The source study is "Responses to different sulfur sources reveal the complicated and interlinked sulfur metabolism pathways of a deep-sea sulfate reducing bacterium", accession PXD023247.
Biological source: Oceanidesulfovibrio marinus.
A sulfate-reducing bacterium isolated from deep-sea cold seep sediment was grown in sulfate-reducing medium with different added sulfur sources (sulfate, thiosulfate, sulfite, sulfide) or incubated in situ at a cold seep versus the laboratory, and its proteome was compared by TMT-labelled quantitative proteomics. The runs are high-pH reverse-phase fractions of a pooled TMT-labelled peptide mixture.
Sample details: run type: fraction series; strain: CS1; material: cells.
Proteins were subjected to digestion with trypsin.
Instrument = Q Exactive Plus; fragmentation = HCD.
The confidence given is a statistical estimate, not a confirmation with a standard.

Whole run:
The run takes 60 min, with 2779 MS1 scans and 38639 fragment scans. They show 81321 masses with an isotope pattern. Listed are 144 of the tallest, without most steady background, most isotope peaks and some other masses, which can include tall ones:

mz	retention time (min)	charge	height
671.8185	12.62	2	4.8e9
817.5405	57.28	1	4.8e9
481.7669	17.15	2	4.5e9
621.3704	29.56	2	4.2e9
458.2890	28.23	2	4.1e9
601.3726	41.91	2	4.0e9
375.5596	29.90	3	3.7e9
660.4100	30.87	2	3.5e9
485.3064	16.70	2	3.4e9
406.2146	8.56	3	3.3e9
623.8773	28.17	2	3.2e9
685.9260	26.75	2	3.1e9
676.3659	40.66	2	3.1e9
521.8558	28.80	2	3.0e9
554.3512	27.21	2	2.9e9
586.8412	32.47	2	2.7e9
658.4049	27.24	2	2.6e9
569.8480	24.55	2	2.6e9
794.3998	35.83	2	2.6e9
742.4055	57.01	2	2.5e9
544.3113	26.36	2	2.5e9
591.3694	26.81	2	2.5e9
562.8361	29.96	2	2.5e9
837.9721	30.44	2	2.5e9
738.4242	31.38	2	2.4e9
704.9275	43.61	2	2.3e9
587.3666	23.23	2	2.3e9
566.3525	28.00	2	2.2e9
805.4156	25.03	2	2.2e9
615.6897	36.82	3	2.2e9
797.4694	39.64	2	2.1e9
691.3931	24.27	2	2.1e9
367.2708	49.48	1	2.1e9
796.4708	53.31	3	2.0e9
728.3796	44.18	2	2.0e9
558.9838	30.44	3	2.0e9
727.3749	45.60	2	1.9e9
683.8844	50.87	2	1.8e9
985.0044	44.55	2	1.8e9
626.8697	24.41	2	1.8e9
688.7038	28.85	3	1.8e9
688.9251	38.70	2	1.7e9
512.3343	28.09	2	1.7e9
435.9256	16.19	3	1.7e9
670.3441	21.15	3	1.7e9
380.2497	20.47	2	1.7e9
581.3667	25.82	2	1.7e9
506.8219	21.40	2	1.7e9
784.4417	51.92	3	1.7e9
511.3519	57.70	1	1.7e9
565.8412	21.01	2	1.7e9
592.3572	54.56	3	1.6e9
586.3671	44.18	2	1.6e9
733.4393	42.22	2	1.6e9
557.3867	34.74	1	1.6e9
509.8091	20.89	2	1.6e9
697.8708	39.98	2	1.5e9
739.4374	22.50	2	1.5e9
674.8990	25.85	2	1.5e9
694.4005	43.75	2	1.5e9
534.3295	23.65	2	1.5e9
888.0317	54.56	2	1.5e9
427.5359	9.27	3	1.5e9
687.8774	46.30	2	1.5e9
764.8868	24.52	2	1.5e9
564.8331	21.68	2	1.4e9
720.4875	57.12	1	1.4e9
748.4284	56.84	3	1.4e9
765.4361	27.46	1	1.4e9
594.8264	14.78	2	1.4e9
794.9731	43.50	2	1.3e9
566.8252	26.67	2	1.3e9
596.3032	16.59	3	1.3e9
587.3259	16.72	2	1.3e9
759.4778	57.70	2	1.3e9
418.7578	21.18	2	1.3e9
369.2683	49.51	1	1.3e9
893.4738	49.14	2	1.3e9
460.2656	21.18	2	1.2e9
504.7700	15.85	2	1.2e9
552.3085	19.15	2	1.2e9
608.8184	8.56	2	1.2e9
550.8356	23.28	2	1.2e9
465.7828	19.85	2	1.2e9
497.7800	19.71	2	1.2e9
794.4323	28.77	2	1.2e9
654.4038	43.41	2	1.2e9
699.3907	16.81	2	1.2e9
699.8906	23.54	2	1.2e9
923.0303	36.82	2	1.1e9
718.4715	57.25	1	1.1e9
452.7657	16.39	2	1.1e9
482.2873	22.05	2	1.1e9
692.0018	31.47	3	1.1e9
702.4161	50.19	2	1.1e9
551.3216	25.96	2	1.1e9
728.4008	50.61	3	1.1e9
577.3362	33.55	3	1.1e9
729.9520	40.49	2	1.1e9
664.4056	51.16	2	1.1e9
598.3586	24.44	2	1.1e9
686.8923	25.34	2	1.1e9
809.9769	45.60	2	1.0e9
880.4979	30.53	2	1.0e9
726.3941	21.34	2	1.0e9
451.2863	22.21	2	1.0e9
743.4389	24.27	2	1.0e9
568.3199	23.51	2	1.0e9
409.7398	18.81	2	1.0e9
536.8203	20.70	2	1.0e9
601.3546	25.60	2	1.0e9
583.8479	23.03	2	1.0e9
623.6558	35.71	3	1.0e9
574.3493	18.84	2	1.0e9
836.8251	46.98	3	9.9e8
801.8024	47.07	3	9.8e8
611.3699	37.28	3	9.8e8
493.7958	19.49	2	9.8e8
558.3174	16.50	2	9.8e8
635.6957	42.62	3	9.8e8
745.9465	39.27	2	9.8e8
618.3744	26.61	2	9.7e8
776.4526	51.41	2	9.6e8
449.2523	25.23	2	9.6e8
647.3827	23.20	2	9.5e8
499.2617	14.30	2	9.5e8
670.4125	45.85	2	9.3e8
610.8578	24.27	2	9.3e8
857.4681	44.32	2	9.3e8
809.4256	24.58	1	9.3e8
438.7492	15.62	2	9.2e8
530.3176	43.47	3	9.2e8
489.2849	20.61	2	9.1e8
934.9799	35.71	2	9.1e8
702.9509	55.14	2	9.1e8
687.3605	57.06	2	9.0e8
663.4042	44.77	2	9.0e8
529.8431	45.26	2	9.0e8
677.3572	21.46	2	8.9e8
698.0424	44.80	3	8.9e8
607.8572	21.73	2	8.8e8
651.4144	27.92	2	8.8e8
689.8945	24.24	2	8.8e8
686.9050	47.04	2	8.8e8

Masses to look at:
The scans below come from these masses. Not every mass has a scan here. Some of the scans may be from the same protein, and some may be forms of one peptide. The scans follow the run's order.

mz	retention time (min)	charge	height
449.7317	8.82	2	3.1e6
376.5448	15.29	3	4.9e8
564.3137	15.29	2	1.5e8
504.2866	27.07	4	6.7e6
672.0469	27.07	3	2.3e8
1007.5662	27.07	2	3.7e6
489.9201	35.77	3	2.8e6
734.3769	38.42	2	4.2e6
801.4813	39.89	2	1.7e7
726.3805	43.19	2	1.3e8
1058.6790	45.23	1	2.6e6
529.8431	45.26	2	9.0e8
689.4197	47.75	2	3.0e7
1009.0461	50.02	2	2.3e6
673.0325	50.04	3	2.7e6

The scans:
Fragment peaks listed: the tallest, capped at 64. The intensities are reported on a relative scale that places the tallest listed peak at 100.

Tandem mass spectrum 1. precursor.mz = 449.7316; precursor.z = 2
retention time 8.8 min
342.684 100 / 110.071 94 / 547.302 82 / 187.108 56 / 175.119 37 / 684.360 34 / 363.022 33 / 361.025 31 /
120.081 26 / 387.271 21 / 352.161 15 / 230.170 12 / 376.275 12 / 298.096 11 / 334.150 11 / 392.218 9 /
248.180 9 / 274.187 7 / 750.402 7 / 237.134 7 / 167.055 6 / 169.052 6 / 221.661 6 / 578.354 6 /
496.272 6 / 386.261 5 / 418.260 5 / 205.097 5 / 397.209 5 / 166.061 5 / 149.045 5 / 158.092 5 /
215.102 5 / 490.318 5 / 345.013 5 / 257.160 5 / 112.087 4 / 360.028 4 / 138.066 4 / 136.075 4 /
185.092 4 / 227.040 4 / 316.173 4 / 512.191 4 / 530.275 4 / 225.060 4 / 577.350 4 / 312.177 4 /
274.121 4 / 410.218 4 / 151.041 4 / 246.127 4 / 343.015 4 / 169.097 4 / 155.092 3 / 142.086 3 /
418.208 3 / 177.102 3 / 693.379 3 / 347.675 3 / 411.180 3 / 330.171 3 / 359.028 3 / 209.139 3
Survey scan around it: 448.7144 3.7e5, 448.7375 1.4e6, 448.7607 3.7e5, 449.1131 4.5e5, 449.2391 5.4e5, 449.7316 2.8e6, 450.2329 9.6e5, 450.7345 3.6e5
Peptide: DVHC[Carbamidomethyl]IVR, very strong, 99%
Source protein: Adenylosuccinate synthetase (purA, A0ABX6NJT5)
Matched peaks:
342.684 100 "y5++" / 110.071 94 "imm. H" / 547.302 82 "y4" / 187.108 56 "a2" / 175.119 37 "y1" / 684.360 34 "y5" / 363.022 33 "?" / 361.025 31 "?" /
120.081 26 "?" / 387.271 21 "y3" / 352.161 15 "b3" / 230.170 12 "?" / 376.275 12 "?" / 298.096 11 "int(HC[Carbamidomethyl])" / 334.150 11 "b3-H2O" / 392.218 9 "y6++" /
248.180 9 "?" / 274.187 7 "y2" / 750.402 7 "?" / 237.134 7 "int(VH)" / 167.055 6 "?" / 169.052 6 "?" / 221.661 6 "?" / 578.354 6 "?" /
496.272 6 "?" / 386.261 5 "?" / 418.260 5 "?" / 205.097 5 "?" / 397.209 5 "?" / 166.061 5 "?" / 149.045 5 "?" / 158.092 5 "y1-NH3" /
215.102 5 "b2" / 490.318 5 "?" / 345.013 5 "?" / 257.160 5 "y2-NH3" / 112.087 4 "imm. R-NH3" / 360.028 4 "?" / 138.066 4 "?" / 136.075 4 "?" /
185.092 4 "?" / 227.040 4 "?" / 316.173 4 "?" / 512.191 4 "b4" / 530.275 4 "y4-NH3" / 225.060 4 "?" / 577.350 4 "?" / 312.177 4 "?" /
274.121 4 "int(C[Carbamidomethyl]I)" / 410.218 4 "?" / 151.041 4 "?" / 246.127 4 "int(C[Carbamidomethyl]I-CO)" / 343.015 4 "?" / 169.097 4 "?" / 155.092 3 "?" / 142.086 3 "?" /
418.208 3 "?" / 177.102 3 "?" / 693.379 3 "?" / 347.675 3 "?" / 411.180 3 "int(HC[Carbamidomethyl]I)" / 330.171 3 "?" / 359.028 3 "?" / 209.139 3 "int(VH-CO)"

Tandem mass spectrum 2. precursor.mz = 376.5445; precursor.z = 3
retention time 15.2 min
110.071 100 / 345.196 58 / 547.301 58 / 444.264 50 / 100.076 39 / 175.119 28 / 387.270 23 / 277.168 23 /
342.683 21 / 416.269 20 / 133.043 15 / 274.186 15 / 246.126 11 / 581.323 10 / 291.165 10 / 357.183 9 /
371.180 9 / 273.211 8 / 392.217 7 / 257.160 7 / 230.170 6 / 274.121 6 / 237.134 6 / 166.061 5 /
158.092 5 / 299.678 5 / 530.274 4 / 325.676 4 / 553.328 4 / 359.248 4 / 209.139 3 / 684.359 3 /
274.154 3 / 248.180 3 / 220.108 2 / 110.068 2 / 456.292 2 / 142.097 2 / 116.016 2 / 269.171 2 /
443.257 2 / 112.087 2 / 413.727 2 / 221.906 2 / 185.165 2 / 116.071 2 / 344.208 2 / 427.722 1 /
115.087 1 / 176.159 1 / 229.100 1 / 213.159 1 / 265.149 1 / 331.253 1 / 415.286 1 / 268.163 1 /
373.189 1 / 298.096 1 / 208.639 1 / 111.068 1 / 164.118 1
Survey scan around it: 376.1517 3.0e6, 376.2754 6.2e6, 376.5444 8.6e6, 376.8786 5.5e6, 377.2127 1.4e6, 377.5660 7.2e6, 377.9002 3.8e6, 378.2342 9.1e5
Compared with scan 1, the neutral mass is about 229.16 Da heavier. Shared peaks include that scan's y1, y2, y3, y4, y5, y5++ and y6++. Moved by the same mass: that scan's b2 to 444.264, b3 to 581.323.
Peptide: [TMT6plex]-DVHC[Carbamidomethyl]IVR, very strong, 99%
Source protein: Adenylosuccinate synthetase (purA, A0ABX6NJT5)
Matched peaks:
110.071 100 "imm. H" / 345.196 58 "b1" / 547.301 58 "y4" / 444.264 50 "b2" / 100.076 39 "?" / 175.119 28 "y1" / 387.270 23 "y3" / 277.168 23 "?" /
342.683 21 "y5++" / 416.269 20 "a2" / 133.043 15 "imm. C(cam)" / 274.186 15 "y2" / 246.126 11 "int(C[Carbamidomethyl]I-CO)" / 581.323 10 "b3" / 291.165 10 "b3++" / 357.183 9 "?" /
371.180 9 "b4++" / 273.211 8 "?" / 392.217 7 "y6++" / 257.160 7 "y2-NH3" / 230.170 6 "cleaved tag" / 274.121 6 "int(C[Carbamidomethyl]I)" / 237.134 6 "int(VH)" / 166.061 5 "?" /
158.092 5 "y1-NH3" / 299.678 5 "?" / 530.274 4 "y4-NH3" / 325.676 4 "?" / 553.328 4 "a3" / 359.248 4 "?" / 209.139 3 "int(VH-CO)" / 684.359 3 "y5" /
274.154 3 "y4++" / 248.180 3 "?" / 220.108 2 "?" / 110.068 2 "?" / 456.292 2 "?" / 142.097 2 "?" / 116.016 2 "?" / 269.171 2 "?" /
443.257 2 "?" / 112.087 2 "imm. R-NH3" / 413.727 2 "?" / 221.906 2 "?" / 185.165 2 "int(IV-CO)" / 116.071 2 "?" / 344.208 2 "?" / 427.722 1 "b5++" /
115.087 1 "?" / 176.159 1 "?" / 229.100 1 "?" / 213.159 1 "int(IV)" / 265.149 1 "?" / 331.253 1 "?" / 415.286 1 "?" / 268.163 1 "?" /
373.189 1 "int(C[Carbamidomethyl]IV)" / 298.096 1 "int(HC[Carbamidomethyl])" / 208.639 1 "?" / 111.068 1 "?" / 164.118 1 "?"

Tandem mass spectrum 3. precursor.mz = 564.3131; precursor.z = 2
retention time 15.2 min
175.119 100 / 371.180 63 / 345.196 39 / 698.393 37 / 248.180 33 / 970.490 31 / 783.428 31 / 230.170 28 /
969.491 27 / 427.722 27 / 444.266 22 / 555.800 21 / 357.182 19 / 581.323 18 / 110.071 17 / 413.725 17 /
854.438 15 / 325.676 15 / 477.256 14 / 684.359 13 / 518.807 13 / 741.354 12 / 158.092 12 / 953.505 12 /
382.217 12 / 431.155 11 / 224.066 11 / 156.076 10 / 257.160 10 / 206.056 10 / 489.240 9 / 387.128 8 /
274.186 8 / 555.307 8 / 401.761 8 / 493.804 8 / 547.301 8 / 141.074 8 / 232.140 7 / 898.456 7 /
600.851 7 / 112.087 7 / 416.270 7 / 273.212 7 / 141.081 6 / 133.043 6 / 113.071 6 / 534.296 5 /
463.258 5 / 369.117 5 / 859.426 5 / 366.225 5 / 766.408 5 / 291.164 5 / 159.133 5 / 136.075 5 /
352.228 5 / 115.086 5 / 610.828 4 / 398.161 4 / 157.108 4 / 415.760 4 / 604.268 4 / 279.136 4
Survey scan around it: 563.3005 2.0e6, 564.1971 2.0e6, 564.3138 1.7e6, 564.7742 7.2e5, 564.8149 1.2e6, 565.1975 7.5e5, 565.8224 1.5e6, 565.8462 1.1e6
Same neutral mass as scan 2, in a different charge state and at about the same time. Recurring here: that scan's b2, b3, b4++, b5++, y1, y2, y4 and y5.
Peptide: [TMT6plex]-DVHC[Carbamidomethyl]IVR, very strong, 99%
Source protein: Adenylosuccinate synthetase (purA, A0ABX6NJT5)
Matched peaks:
175.119 100 "y1" / 371.180 63 "b4++" / 345.196 39 "b1" / 698.393 37 "?" / 248.180 33 "?" / 970.490 31 "?" / 783.428 31 "y6" / 230.170 28 "cleaved tag" /
969.491 27 "?" / 427.722 27 "b5++" / 444.266 22 "b2" / 555.800 21 "parent-NH3++" / 357.182 19 "?" / 581.323 18 "b3" / 110.071 17 "imm. H" / 413.725 17 "?" /
854.438 15 "b5" / 325.676 15 "?" / 477.256 14 "b6++" / 684.359 13 "y5" / 518.807 13 "?" / 741.354 12 "b4" / 158.092 12 "y1-NH3" / 953.505 12 "b6" /
382.217 12 "?" / 431.155 11 "?" / 224.066 11 "?" / 156.076 10 "?" / 257.160 10 "y2-NH3" / 206.056 10 "?" / 489.240 9 "?" / 387.128 8 "?" /
274.186 8 "y2" / 555.307 8 "parent-H2O++" / 401.761 8 "?" / 493.804 8 "?" / 547.301 8 "y4" / 141.074 8 "?" / 232.140 7 "?" / 898.456 7 "?" /
600.851 7 "?" / 112.087 7 "imm. R-NH3" / 416.270 7 "a2" / 273.212 7 "?" / 141.081 6 "?" / 133.043 6 "imm. C(cam)" / 113.071 6 "?" / 534.296 5 "?" /
463.258 5 "?" / 369.117 5 "?" / 859.426 5 "?" / 366.225 5 "?" / 766.408 5 "y6-NH3" / 291.164 5 "?" / 159.133 5 "?" / 136.075 5 "?" /
352.228 5 "?" / 115.086 5 "?" / 610.828 4 "?" / 398.161 4 "?" / 157.108 4 "y1-H2O" / 415.760 4 "?" / 604.268 4 "?" / 279.136 4 "?"

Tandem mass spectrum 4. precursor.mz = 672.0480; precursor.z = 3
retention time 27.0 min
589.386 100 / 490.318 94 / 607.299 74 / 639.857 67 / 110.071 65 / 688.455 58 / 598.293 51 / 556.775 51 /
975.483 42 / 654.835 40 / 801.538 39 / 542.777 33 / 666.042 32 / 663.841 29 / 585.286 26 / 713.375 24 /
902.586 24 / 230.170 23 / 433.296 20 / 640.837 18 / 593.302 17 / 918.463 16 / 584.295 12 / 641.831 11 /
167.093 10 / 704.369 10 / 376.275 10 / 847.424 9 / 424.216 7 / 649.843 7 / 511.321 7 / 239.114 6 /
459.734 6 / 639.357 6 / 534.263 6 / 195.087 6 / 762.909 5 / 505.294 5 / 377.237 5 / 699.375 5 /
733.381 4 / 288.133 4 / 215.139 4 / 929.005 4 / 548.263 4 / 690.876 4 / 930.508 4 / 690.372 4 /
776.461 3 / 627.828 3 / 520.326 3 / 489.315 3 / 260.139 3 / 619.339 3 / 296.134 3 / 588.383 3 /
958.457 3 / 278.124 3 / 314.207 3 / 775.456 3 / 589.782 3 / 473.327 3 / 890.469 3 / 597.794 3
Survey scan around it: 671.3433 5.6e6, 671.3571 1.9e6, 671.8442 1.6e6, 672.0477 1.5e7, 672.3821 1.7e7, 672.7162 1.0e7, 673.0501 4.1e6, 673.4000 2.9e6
Peptide: [TMT6plex]-FQGGNNAGHTLVVGGK[TMT6plex], very strong, 99%
Source protein: Adenylosuccinate synthetase (purA, A0ABX6NJT5)
Matched peaks:
589.386 100 "y4" / 490.318 94 "y3" / 607.299 74 "b10++" / 639.857 67 "?" / 110.071 65 "imm. H" / 688.455 58 "y5" / 598.293 51 "b10-H2O++" / 556.775 51 "b9++" /
975.483 42 "b8" / 654.835 40 "b11-H2O++" / 801.538 39 "y6" / 542.777 33 "?" / 666.042 32 "parent-H2O+++" / 663.841 29 "b11++" / 585.286 26 "?" / 713.375 24 "b12++" /
902.586 24 "y7" / 230.170 23 "cleaved tag" / 433.296 20 "y2" / 640.837 18 "?" / 593.302 17 "?" / 918.463 16 "b7" / 584.295 12 "?" / 641.831 11 "?" /
167.093 10 "int(GH-CO)" / 704.369 10 "b12-H2O++" / 376.275 10 "y1" / 847.424 9 "b6" / 424.216 7 "?" / 649.843 7 "?" / 511.321 7 "y8-H2O++" / 239.114 6 "int(HT)" /
459.734 6 "?" / 639.357 6 "?" / 534.263 6 "?" / 195.087 6 "int(GH)" / 762.909 5 "b13++" / 505.294 5 "b2" / 377.237 5 "b1" / 699.375 5 "?" /
733.381 4 "b5" / 288.133 4 "?" / 215.139 4 "int(TL)" / 929.005 4 "?" / 548.263 4 "b9-NH3++" / 690.876 4 "?" / 930.508 4 "?" / 690.372 4 "?" /
776.461 3 "?" / 627.828 3 "?" / 520.326 3 "y8++" / 489.315 3 "?" / 260.139 3 "?" / 619.339 3 "b4" / 296.134 3 "int(GHT)" / 588.383 3 "?" /
958.457 3 "b8-NH3" / 278.124 3 "int(GHT-H2O)" / 314.207 3 "int(TLV)" / 775.456 3 "?" / 589.782 3 "?" / 473.327 3 "?" / 890.469 3 "a7" / 597.794 3 "?"

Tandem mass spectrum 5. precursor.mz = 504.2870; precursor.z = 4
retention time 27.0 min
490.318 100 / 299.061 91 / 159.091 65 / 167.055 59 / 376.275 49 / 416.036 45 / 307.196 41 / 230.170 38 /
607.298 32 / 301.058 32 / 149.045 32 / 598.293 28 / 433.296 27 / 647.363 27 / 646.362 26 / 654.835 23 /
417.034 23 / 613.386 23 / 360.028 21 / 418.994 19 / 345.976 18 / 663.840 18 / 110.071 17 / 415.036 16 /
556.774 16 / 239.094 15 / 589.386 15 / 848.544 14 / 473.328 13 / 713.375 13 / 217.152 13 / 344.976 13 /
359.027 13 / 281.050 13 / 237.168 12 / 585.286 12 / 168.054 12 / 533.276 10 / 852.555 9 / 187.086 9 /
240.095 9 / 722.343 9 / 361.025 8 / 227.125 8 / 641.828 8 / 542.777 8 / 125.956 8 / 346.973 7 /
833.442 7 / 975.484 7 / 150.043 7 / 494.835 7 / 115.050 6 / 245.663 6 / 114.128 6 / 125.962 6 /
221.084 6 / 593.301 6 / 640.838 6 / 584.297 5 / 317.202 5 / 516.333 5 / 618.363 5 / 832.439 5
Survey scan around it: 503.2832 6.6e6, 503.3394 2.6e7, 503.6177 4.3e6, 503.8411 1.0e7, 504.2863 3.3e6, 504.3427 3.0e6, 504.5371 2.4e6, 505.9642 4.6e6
Same neutral mass as scan 4, at another charge and at about the same time. Shared peaks include that scan's b9++, b10++, b11++, b12++, y1, y2, y3 and y4.
Peptide: [TMT6plex]-FQGGNNAGHTLVVGGK[TMT6plex], very strong, 99%
Source protein: Adenylosuccinate synthetase (purA, A0ABX6NJT5)
Matched peaks:
490.318 100 "y3" / 299.061 91 "?" / 159.091 65 "?" / 167.055 59 "?" / 376.275 49 "y1" / 416.036 45 "?" / 307.196 41 "?" / 230.170 38 "cleaved tag" /
607.298 32 "b10++" / 301.058 32 "?" / 149.045 32 "?" / 598.293 28 "b10-H2O++" / 433.296 27 "y2" / 647.363 27 "?" / 646.362 26 "?" / 654.835 23 "b11-H2O++" /
417.034 23 "?" / 613.386 23 "?" / 360.028 21 "?" / 418.994 19 "?" / 345.976 18 "?" / 663.840 18 "b11++" / 110.071 17 "imm. H" / 415.036 16 "?" /
556.774 16 "b9++" / 239.094 15 "?" / 589.386 15 "y4" / 848.544 14 "?" / 473.328 13 "?" / 713.375 13 "b12++" / 217.152 13 "y2++" / 344.976 13 "?" /
359.027 13 "?" / 281.050 13 "?" / 237.168 12 "?" / 585.286 12 "?" / 168.054 12 "?" / 533.276 10 "?" / 852.555 9 "?" / 187.086 9 "?" /
240.095 9 "?" / 722.343 9 "?" / 361.025 8 "?" / 227.125 8 "?" / 641.828 8 "?" / 542.777 8 "?" / 125.956 8 "?" / 346.973 7 "?" /
833.442 7 "?" / 975.484 7 "b8" / 150.043 7 "?" / 494.835 7 "?" / 115.050 6 "?" / 245.663 6 "y3++" / 114.128 6 "?" / 125.962 6 "?" /
221.084 6 "?" / 593.301 6 "?" / 640.838 6 "?" / 584.297 5 "?" / 317.202 5 "?" / 516.333 5 "?" / 618.363 5 "?" / 832.439 5 "?"

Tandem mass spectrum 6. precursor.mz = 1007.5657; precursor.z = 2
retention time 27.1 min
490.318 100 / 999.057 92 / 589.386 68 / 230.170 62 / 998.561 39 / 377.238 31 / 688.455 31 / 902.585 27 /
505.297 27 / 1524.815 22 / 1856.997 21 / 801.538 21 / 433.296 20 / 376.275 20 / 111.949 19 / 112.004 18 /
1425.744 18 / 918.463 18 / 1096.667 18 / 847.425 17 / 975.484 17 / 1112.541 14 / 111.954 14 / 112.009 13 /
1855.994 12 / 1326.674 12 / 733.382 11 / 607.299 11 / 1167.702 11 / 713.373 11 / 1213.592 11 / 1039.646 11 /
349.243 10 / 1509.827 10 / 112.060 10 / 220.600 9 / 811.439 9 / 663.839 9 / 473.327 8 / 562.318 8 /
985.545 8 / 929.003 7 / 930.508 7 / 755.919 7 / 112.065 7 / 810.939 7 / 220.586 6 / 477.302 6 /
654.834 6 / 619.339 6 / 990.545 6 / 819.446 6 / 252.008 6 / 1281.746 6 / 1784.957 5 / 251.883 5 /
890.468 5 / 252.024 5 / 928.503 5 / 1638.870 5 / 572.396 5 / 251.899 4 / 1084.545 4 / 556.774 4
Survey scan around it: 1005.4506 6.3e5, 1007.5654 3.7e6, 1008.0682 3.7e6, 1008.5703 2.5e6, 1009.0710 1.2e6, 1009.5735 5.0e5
The same neutral mass as scan 5, at another charge and at about the same time. The peaks in common include scan 5's b9++, b10++, b11++, b12++, y1, y2, y3 and y4.
Peptide: [TMT6plex]-FQGGNNAGHTLVVGGK[TMT6plex], very strong, 99%
Source protein: Adenylosuccinate synthetase (purA, A0ABX6NJT5)
Matched peaks:
490.318 100 "y3" / 999.057 92 "parent-NH3++" / 589.386 68 "y4" / 230.170 62 "cleaved tag" / 998.561 39 "parent-H2O++" / 377.238 31 "b1" / 688.455 31 "y5" / 902.585 27 "y7" /
505.297 27 "b2" / 1524.815 22 "b13" / 1856.997 21 "?" / 801.538 21 "y6" / 433.296 20 "y2" / 376.275 20 "y1" / 111.949 19 "?" / 112.004 18 "?" /
1425.744 18 "b12" / 918.463 18 "b7" / 1096.667 18 "y9" / 847.425 17 "b6" / 975.484 17 "b8" / 1112.541 14 "b9" / 111.954 14 "?" / 112.009 13 "?" /
1855.994 12 "?" / 1326.674 12 "b11" / 733.382 11 "b5" / 607.299 11 "b10++" / 1167.702 11 "y10" / 713.373 11 "b12++" / 1213.592 11 "b10" / 1039.646 11 "y8" /
349.243 10 "a1" / 1509.827 10 "y14" / 112.060 10 "?" / 220.600 9 "?" / 811.439 9 "?" / 663.839 9 "b11++" / 473.327 8 "?" / 562.318 8 "b3" /
985.545 8 "?" / 929.003 7 "?" / 930.508 7 "?" / 755.919 7 "?" / 112.065 7 "?" / 810.939 7 "?" / 220.586 6 "?" / 477.302 6 "a2" /
654.834 6 "b11-H2O++" / 619.339 6 "b4" / 990.545 6 "?" / 819.446 6 "y15++" / 252.008 6 "?" / 1281.746 6 "y11" / 1784.957 5 "?" / 251.883 5 "?" /
890.468 5 "a7" / 252.024 5 "?" / 928.503 5 "?" / 1638.870 5 "?" / 572.396 5 "?" / 251.899 4 "?" / 1084.545 4 "a9" / 556.774 4 "b9++"

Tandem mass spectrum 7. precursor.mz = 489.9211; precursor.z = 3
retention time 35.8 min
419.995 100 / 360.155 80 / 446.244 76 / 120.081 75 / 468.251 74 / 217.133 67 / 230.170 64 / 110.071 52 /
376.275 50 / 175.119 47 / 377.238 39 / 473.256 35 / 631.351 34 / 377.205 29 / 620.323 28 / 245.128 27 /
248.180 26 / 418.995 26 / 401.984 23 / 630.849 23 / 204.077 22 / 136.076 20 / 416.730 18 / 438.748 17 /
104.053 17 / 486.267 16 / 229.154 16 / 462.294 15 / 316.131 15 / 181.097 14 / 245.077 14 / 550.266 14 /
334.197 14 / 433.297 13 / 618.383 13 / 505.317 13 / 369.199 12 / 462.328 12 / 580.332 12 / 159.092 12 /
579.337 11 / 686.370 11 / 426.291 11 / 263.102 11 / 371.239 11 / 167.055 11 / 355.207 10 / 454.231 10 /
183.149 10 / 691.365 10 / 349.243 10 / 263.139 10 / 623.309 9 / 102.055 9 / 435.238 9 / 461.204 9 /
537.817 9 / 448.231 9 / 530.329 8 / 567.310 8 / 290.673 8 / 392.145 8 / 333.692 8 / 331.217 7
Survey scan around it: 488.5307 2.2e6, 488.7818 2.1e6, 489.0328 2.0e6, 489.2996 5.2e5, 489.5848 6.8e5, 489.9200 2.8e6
Peptide: [TMT6plex]-AGDFANLDLM[Oxidation]R, very strong, 99%
Source protein: Adenylosuccinate synthetase (purA, A0ABX6NJT5)
Matched peaks:
419.995 100 "?" / 360.155 80 "?" / 446.244 76 "?" / 120.081 75 "imm. F" / 468.251 74 "?" / 217.133 67 "?" / 230.170 64 "cleaved tag" / 110.071 52 "?" /
376.275 50 "?" / 175.119 47 "y1" / 377.238 39 "?" / 473.256 35 "b3" / 631.351 34 "?" / 377.205 29 "?" / 620.323 28 "b4" / 245.128 27 "?" /
248.180 26 "?" / 418.995 26 "?" / 401.984 23 "?" / 630.849 23 "?" / 204.077 22 "?" / 136.076 20 "?" / 416.730 18 "?" / 438.748 17 "?" /
104.053 17 "imm. M" / 486.267 16 "y4-CH4SO" / 229.154 16 "?" / 462.294 15 "?" / 316.131 15 "?" / 181.097 14 "?" / 245.077 14 "?" / 550.266 14 "y4" /
334.197 14 "?" / 433.297 13 "?" / 618.383 13 "?" / 505.317 13 "?" / 369.199 12 "?" / 462.328 12 "?" / 580.332 12 "?" / 159.092 12 "?" /
579.337 11 "?" / 686.370 11 "?" / 426.291 11 "?" / 263.102 11 "?" / 371.239 11 "y3-CH4SO" / 167.055 11 "?" / 355.207 10 "?" / 454.231 10 "?" /
183.149 10 "?" / 691.365 10 "b5" / 349.243 10 "?" / 263.139 10 "?" / 623.309 9 "?" / 102.055 9 "?" / 435.238 9 "y3" / 461.204 9 "?" /
537.817 9 "?" / 448.231 9 "?" / 530.329 8 "?" / 567.310 8 "?" / 290.673 8 "?" / 392.145 8 "?" / 333.692 8 "?" / 331.217 7 "?"

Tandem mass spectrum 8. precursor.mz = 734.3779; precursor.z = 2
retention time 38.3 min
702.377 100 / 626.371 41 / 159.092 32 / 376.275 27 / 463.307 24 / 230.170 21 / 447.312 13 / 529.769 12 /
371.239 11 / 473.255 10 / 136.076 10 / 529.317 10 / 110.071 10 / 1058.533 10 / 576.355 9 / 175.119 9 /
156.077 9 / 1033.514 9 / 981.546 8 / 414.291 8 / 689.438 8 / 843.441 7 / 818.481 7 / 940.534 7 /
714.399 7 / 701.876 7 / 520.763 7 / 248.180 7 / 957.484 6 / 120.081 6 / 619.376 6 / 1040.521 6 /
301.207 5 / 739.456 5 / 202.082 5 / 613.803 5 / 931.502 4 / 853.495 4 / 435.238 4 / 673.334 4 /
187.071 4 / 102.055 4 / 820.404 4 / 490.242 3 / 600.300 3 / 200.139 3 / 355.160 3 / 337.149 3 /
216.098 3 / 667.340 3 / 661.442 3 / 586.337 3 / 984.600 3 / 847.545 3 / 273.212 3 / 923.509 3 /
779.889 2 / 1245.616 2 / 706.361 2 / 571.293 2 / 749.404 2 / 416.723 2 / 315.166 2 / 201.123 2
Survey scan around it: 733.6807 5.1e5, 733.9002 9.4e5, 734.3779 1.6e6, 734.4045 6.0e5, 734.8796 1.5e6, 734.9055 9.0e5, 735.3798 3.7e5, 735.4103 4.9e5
Same neutral mass as scan 7, at another charge, but 2 min later. Recurring here: scan 7's b3, y1 and y3.
Peptide: [TMT6plex]-AGDFANLDLM[Oxidation]R, strong, 90%
Source protein: Adenylosuccinate synthetase (purA, A0ABX6NJT5)
Matched peaks:
702.377 100 "parent-CH4SO++" / 626.371 41 "?" / 159.092 32 "?" / 376.275 27 "?" / 463.307 24 "?" / 230.170 21 "cleaved tag" / 447.312 13 "?" / 529.769 12 "?" /
371.239 11 "y3-CH4SO" / 473.255 10 "b3" / 136.076 10 "?" / 529.317 10 "?" / 110.071 10 "?" / 1058.533 10 "?" / 576.355 9 "?" / 175.119 9 "y1" /
156.077 9 "?" / 1033.514 9 "b8" / 981.546 8 "?" / 414.291 8 "?" / 689.438 8 "?" / 843.441 7 "?" / 818.481 7 "?" / 940.534 7 "?" /
714.399 7 "?" / 701.876 7 "?" / 520.763 7 "?" / 248.180 7 "?" / 957.484 6 "?" / 120.081 6 "imm. F" / 619.376 6 "?" / 1040.521 6 "?" /
301.207 5 "b1" / 739.456 5 "?" / 202.082 5 "?" / 613.803 5 "?" / 931.502 4 "y8-CH4SO" / 853.495 4 "?" / 435.238 4 "y3" / 673.334 4 "?" /
187.071 4 "?" / 102.055 4 "?" / 820.404 4 "?" / 490.242 3 "?" / 600.300 3 "?" / 200.139 3 "?" / 355.160 3 "?" / 337.149 3 "?" /
216.098 3 "?" / 667.340 3 "?" / 661.442 3 "?" / 586.337 3 "?" / 984.600 3 "?" / 847.545 3 "?" / 273.212 3 "a1" / 923.509 3 "?" /
779.889 2 "?" / 1245.616 2 "?" / 706.361 2 "?" / 571.293 2 "?" / 749.404 2 "?" / 416.723 2 "?" / 315.166 2 "?" / 201.123 2 "?"

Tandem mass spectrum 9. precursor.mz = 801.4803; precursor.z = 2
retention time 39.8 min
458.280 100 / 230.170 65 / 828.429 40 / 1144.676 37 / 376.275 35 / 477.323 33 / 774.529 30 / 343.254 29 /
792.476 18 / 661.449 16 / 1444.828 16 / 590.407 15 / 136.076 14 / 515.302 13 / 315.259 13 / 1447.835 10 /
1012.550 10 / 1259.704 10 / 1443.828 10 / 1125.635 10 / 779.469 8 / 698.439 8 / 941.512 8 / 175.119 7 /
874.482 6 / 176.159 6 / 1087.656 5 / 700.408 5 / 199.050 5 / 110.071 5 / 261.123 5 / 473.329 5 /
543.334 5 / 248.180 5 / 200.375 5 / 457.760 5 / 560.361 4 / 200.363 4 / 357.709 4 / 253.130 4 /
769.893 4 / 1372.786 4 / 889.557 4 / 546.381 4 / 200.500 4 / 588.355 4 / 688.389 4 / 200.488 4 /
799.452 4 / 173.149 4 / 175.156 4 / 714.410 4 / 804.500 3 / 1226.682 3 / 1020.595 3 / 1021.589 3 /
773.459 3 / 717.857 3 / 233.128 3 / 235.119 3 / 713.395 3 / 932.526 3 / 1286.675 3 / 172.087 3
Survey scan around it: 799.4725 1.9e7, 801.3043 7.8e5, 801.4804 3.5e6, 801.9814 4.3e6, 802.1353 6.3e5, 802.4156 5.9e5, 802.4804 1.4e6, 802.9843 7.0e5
Peptide: [TMT6plex]-LN[Deamidated]GPTDIAITK[TMT6plex], very strong, 99%
Source protein: Adenylosuccinate synthetase (purA, A0ABX6NJT5)
Matched peaks:
458.280 100 "b2" / 230.170 65 "cleaved tag" / 828.429 40 "b6" / 1144.676 37 "y9" / 376.275 35 "y1" / 477.323 33 "y2" / 774.529 30 "y5" / 343.254 29 "b1" /
792.476 18 "parent-H2O++" / 661.449 16 "y4" / 1444.828 16 "?" / 590.407 15 "y3" / 136.076 14 "?" / 515.302 13 "b3" / 315.259 13 "a1" / 1447.835 10 "?" /
1012.550 10 "b8" / 1259.704 10 "y10" / 1443.828 10 "?" / 1125.635 10 "b9" / 779.469 8 "?" / 698.439 8 "?" / 941.512 8 "b7" / 175.119 7 "?" /
874.482 6 "?" / 176.159 6 "?" / 1087.656 5 "y8" / 700.408 5 "?" / 199.050 5 "?" / 110.071 5 "?" / 261.123 5 "?" / 473.329 5 "?" /
543.334 5 "?" / 248.180 5 "?" / 200.375 5 "?" / 457.760 5 "?" / 560.361 4 "?" / 200.363 4 "?" / 357.709 4 "?" / 253.130 4 "?" /
769.893 4 "?" / 1372.786 4 "?" / 889.557 4 "y6" / 546.381 4 "?" / 200.500 4 "?" / 588.355 4 "?" / 688.389 4 "?" / 200.488 4 "?" /
799.452 4 "?" / 173.149 4 "?" / 175.156 4 "?" / 714.410 4 "?" / 804.500 3 "?" / 1226.682 3 "b10" / 1020.595 3 "?" / 1021.589 3 "?" /
773.459 3 "?" / 717.857 3 "?" / 233.128 3 "?" / 235.119 3 "?" / 713.395 3 "b5" / 932.526 3 "?" / 1286.675 3 "?" / 172.087 3 "?"

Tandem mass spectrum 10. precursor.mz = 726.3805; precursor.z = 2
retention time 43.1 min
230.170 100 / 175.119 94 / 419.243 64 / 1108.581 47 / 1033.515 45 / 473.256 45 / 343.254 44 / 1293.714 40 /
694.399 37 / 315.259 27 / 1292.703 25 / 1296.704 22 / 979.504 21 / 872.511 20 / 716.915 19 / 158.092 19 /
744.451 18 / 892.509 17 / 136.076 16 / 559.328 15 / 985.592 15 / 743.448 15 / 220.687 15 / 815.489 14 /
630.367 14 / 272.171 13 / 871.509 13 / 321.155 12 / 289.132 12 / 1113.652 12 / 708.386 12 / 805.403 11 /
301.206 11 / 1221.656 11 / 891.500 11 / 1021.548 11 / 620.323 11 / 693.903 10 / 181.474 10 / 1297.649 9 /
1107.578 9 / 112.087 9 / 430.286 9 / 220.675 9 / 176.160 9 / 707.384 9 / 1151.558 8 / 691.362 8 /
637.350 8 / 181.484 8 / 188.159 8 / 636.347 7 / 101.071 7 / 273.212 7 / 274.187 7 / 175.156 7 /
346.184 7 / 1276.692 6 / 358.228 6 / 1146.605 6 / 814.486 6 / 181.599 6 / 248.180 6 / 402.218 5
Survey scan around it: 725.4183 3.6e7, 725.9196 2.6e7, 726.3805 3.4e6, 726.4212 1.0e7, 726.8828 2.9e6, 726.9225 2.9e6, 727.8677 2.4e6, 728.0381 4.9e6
Compared with scan 8, the neutral mass is about 15.99 Da lighter. Shared peaks include scan 8's b1, b3, b8 and y1. Shifted by that mass: that scan's y3 to 419.243.
Peptide: [TMT6plex]-AGDFANLDLMR, very strong, 99%
Source protein: Adenylosuccinate synthetase (purA, A0ABX6NJT5)
Matched peaks:
230.170 100 "cleaved tag" / 175.119 94 "y1" / 419.243 64 "y3" / 1108.581 47 "?" / 1033.515 45 "b8" / 473.256 45 "b3" / 343.254 44 "?" / 1293.714 40 "?" /
694.399 37 "?" / 315.259 27 "?" / 1292.703 25 "?" / 1296.704 22 "?" / 979.504 21 "y8" / 872.511 20 "?" / 716.915 19 "?" / 158.092 19 "y1-NH3" /
744.451 18 "?" / 892.509 17 "?" / 136.076 16 "?" / 559.328 15 "?" / 985.592 15 "?" / 743.448 15 "?" / 220.687 15 "?" / 815.489 14 "?" /
630.367 14 "?" / 272.171 13 "?" / 871.509 13 "?" / 321.155 12 "?" / 289.132 12 "y2-NH3" / 1113.652 12 "?" / 708.386 12 "?" / 805.403 11 "b6" /
301.206 11 "b1" / 1221.656 11 "?" / 891.500 11 "?" / 1021.548 11 "?" / 620.323 11 "b4" / 693.903 10 "?" / 181.474 10 "?" / 1297.649 9 "?" /
1107.578 9 "?" / 112.087 9 "imm. R-NH3" / 430.286 9 "?" / 220.675 9 "?" / 176.160 9 "?" / 707.384 9 "?" / 1151.558 8 "y10" / 691.362 8 "b5" /
637.350 8 "?" / 181.484 8 "?" / 188.159 8 "?" / 636.347 7 "?" / 101.071 7 "?" / 273.212 7 "a1" / 274.187 7 "?" / 175.156 7 "?" /
346.184 7 "?" / 1276.692 6 "?" / 358.228 6 "b2" / 1146.605 6 "b9" / 814.486 6 "?" / 181.599 6 "?" / 248.180 6 "?" / 402.218 5 "y3-NH3"
Probably co-isolated: [TMT6plex]-LSEALAGLQYR/2 at m/z 725.42, with b2 (430.286), b3 (559.328), b4 (630.367), y5 (636.347), y6 (707.384), b5 (743.448), b6 (814.486), b7 (871.509), y8 (891.500), y10 (1107.578)

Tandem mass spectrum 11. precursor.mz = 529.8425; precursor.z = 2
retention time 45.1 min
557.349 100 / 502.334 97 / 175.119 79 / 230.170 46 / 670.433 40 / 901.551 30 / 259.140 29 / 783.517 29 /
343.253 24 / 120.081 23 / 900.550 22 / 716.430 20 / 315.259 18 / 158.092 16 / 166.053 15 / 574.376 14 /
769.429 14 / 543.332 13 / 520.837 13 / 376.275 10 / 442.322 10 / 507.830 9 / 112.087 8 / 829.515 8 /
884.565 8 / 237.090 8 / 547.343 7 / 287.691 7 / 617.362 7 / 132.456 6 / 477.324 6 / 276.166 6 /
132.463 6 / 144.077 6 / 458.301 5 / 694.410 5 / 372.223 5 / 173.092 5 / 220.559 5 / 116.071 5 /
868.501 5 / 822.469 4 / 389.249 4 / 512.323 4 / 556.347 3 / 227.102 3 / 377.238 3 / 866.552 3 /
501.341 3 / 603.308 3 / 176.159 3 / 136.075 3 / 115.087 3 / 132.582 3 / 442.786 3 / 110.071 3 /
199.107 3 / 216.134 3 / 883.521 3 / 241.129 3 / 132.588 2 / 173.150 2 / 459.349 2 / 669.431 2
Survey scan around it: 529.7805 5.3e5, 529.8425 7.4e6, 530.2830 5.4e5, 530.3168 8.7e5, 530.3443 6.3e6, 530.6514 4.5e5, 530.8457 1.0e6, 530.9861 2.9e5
Peptide: [TMT6plex]-IVDLLTR, very strong, 99%
Source protein: Adenylosuccinate synthetase (purA, A0ABX6NJT5)
Matched peaks:
557.349 100 "b3" / 502.334 97 "y4" / 175.119 79 "y1" / 230.170 46 "cleaved tag" / 670.433 40 "b4" / 901.551 30 "?" / 259.140 29 "y2-NH3" / 783.517 29 "b5" /
343.253 24 "b1" / 120.081 23 "?" / 900.550 22 "?" / 716.430 20 "y6" / 315.259 18 "a1" / 158.092 16 "y1-NH3" / 166.053 15 "?" / 574.376 14 "?" /
769.429 14 "?" / 543.332 13 "?" / 520.837 13 "parent-H2O++" / 376.275 10 "?" / 442.322 10 "b2" / 507.830 9 "?" / 112.087 8 "imm. R-NH3" / 829.515 8 "?" /
884.565 8 "b6" / 237.090 8 "?" / 547.343 7 "?" / 287.691 7 "?" / 617.362 7 "y5" / 132.456 6 "?" / 477.324 6 "?" / 276.166 6 "y2" /
132.463 6 "?" / 144.077 6 "?" / 458.301 5 "?" / 694.410 5 "?" / 372.223 5 "y3-NH3" / 173.092 5 "?" / 220.559 5 "?" / 116.071 5 "?" /
868.501 5 "?" / 822.469 4 "?" / 389.249 4 "y3" / 512.323 4 "?" / 556.347 3 "?" / 227.102 3 "?" / 377.238 3 "?" / 866.552 3 "b6-H2O" /
501.341 3 "?" / 603.308 3 "?" / 176.159 3 "?" / 136.075 3 "?" / 115.087 3 "?" / 132.582 3 "?" / 442.786 3 "?" / 110.071 3 "?" /
199.107 3 "?" / 216.134 3 "?" / 883.521 3 "?" / 241.129 3 "?" / 132.588 2 "?" / 173.150 2 "?" / 459.349 2 "?" / 669.431 2 "?"
Probably co-isolated: [TMT6plex]-EALPEVFPTK[TMT6plex]/3 at m/z 530.32, with y1 (376.275), y2 (477.324), b3 (543.332), y3 (574.376), b5 (769.429), b6 (868.501)

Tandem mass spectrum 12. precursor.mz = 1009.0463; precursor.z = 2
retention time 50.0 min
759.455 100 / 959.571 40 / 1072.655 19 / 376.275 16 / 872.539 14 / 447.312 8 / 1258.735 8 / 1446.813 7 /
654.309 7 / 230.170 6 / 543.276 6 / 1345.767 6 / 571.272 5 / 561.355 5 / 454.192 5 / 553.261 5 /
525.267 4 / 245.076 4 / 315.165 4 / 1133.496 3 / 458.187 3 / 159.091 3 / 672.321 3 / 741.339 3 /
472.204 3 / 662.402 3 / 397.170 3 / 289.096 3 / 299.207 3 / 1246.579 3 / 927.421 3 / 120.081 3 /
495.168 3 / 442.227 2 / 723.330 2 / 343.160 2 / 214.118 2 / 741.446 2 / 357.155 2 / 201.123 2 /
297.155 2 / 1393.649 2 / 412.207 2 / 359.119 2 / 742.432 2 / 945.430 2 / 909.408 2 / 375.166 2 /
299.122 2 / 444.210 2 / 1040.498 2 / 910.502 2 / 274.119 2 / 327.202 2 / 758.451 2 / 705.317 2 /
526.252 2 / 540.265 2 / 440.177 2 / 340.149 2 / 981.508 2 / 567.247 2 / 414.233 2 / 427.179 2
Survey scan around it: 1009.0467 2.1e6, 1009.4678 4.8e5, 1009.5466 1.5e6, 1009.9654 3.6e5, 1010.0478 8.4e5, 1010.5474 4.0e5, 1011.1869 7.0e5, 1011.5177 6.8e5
Peptide: EDIGGVTSWISLPTNAK[TMT6plex], very strong, 99%
Source protein: Adenylosuccinate synthetase (purA, A0ABX6NJT5)
Matched peaks:
759.455 100 "y5" / 959.571 40 "y7" / 1072.655 19 "y8" / 376.275 16 "y1" / 872.539 14 "y6" / 447.312 8 "y2" / 1258.735 8 "y9" / 1446.813 7 "y11" /
654.309 7 "b7-H2O" / 230.170 6 "cleaved tag" / 543.276 6 "a6" / 1345.767 6 "y10" / 571.272 5 "b6" / 561.355 5 "y3" / 454.192 5 "b5-H2O" / 553.261 5 "b6-H2O" /
525.267 4 "?" / 245.076 4 "b2" / 315.165 4 "int(GGVT)" / 1133.496 3 "?" / 458.187 3 "?" / 159.091 3 "imm. W" / 672.321 3 "b7" / 741.339 3 "b8-H2O" /
472.204 3 "b5" / 662.402 3 "y4" / 397.170 3 "b4-H2O" / 289.096 3 "?" / 299.207 3 "?" / 1246.579 3 "?" / 927.421 3 "b9-H2O" / 120.081 3 "?" /
495.168 3 "?" / 442.227 2 "?" / 723.330 2 "?" / 343.160 2 "int(DIGG)" / 214.118 2 "int(GGV)" / 741.446 2 "y5-H2O" / 357.155 2 "int(TSW-H2O)" / 201.123 2 "int(VT)" /
297.155 2 "?" / 1393.649 2 "?" / 412.207 2 "?" / 359.119 2 "?" / 742.432 2 "y5-NH3" / 945.430 2 "b9" / 909.408 2 "?" / 375.166 2 "int(TSW)" /
299.122 2 "?" / 444.210 2 "a5" / 1040.498 2 "b10-H2O" / 910.502 2 "?" / 274.119 2 "int(SW)" / 327.202 2 "int(IGGV)" / 758.451 2 "?" / 705.317 2 "?" /
526.252 2 "?" / 540.265 2 "?" / 440.177 2 "?" / 340.149 2 "b3-H2O" / 981.508 2 "?" / 567.247 2 "?" / 414.233 2 "?" / 427.179 2 "?"

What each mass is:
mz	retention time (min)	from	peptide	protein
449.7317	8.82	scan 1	DVHC[Carbamidomethyl]IVR	purA
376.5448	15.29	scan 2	[TMT6plex]-DVHC[Carbamidomethyl]IVR	purA
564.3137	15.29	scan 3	[TMT6plex]-DVHC[Carbamidomethyl]IVR	purA
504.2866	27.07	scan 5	[TMT6plex]-FQGGNNAGHTLVVGGK[TMT6plex]	purA
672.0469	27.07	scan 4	[TMT6plex]-FQGGNNAGHTLVVGGK[TMT6plex]	purA
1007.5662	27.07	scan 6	[TMT6plex]-FQGGNNAGHTLVVGGK[TMT6plex]	purA
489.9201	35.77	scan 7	[TMT6plex]-AGDFANLDLM[Oxidation]R	purA
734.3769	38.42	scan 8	[TMT6plex]-AGDFANLDLM[Oxidation]R	purA
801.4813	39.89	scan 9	[TMT6plex]-LN[Deamidated]GPTDIAITK[TMT6plex]	purA
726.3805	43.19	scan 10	[TMT6plex]-AGDFANLDLMR	purA
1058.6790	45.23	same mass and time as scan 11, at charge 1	[TMT6plex]-IVDLLTR	purA
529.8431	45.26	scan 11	[TMT6plex]-IVDLLTR	purA
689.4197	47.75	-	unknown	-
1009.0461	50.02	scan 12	EDIGGVTSWISLPTNAK[TMT6plex]	purA
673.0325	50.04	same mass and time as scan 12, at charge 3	EDIGGVTSWISLPTNAK[TMT6plex]	purA

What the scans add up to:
- Scans 1, 2, 3, 4, 5, 6, 7, 8, 9, 10, 11 and 12: 6 peptides of Adenylosuccinate synthetase (purA, A0ABX6NJT5). These scans cover residues 19-48, 150-160, 323-333 and 381-397 of its 427 residues.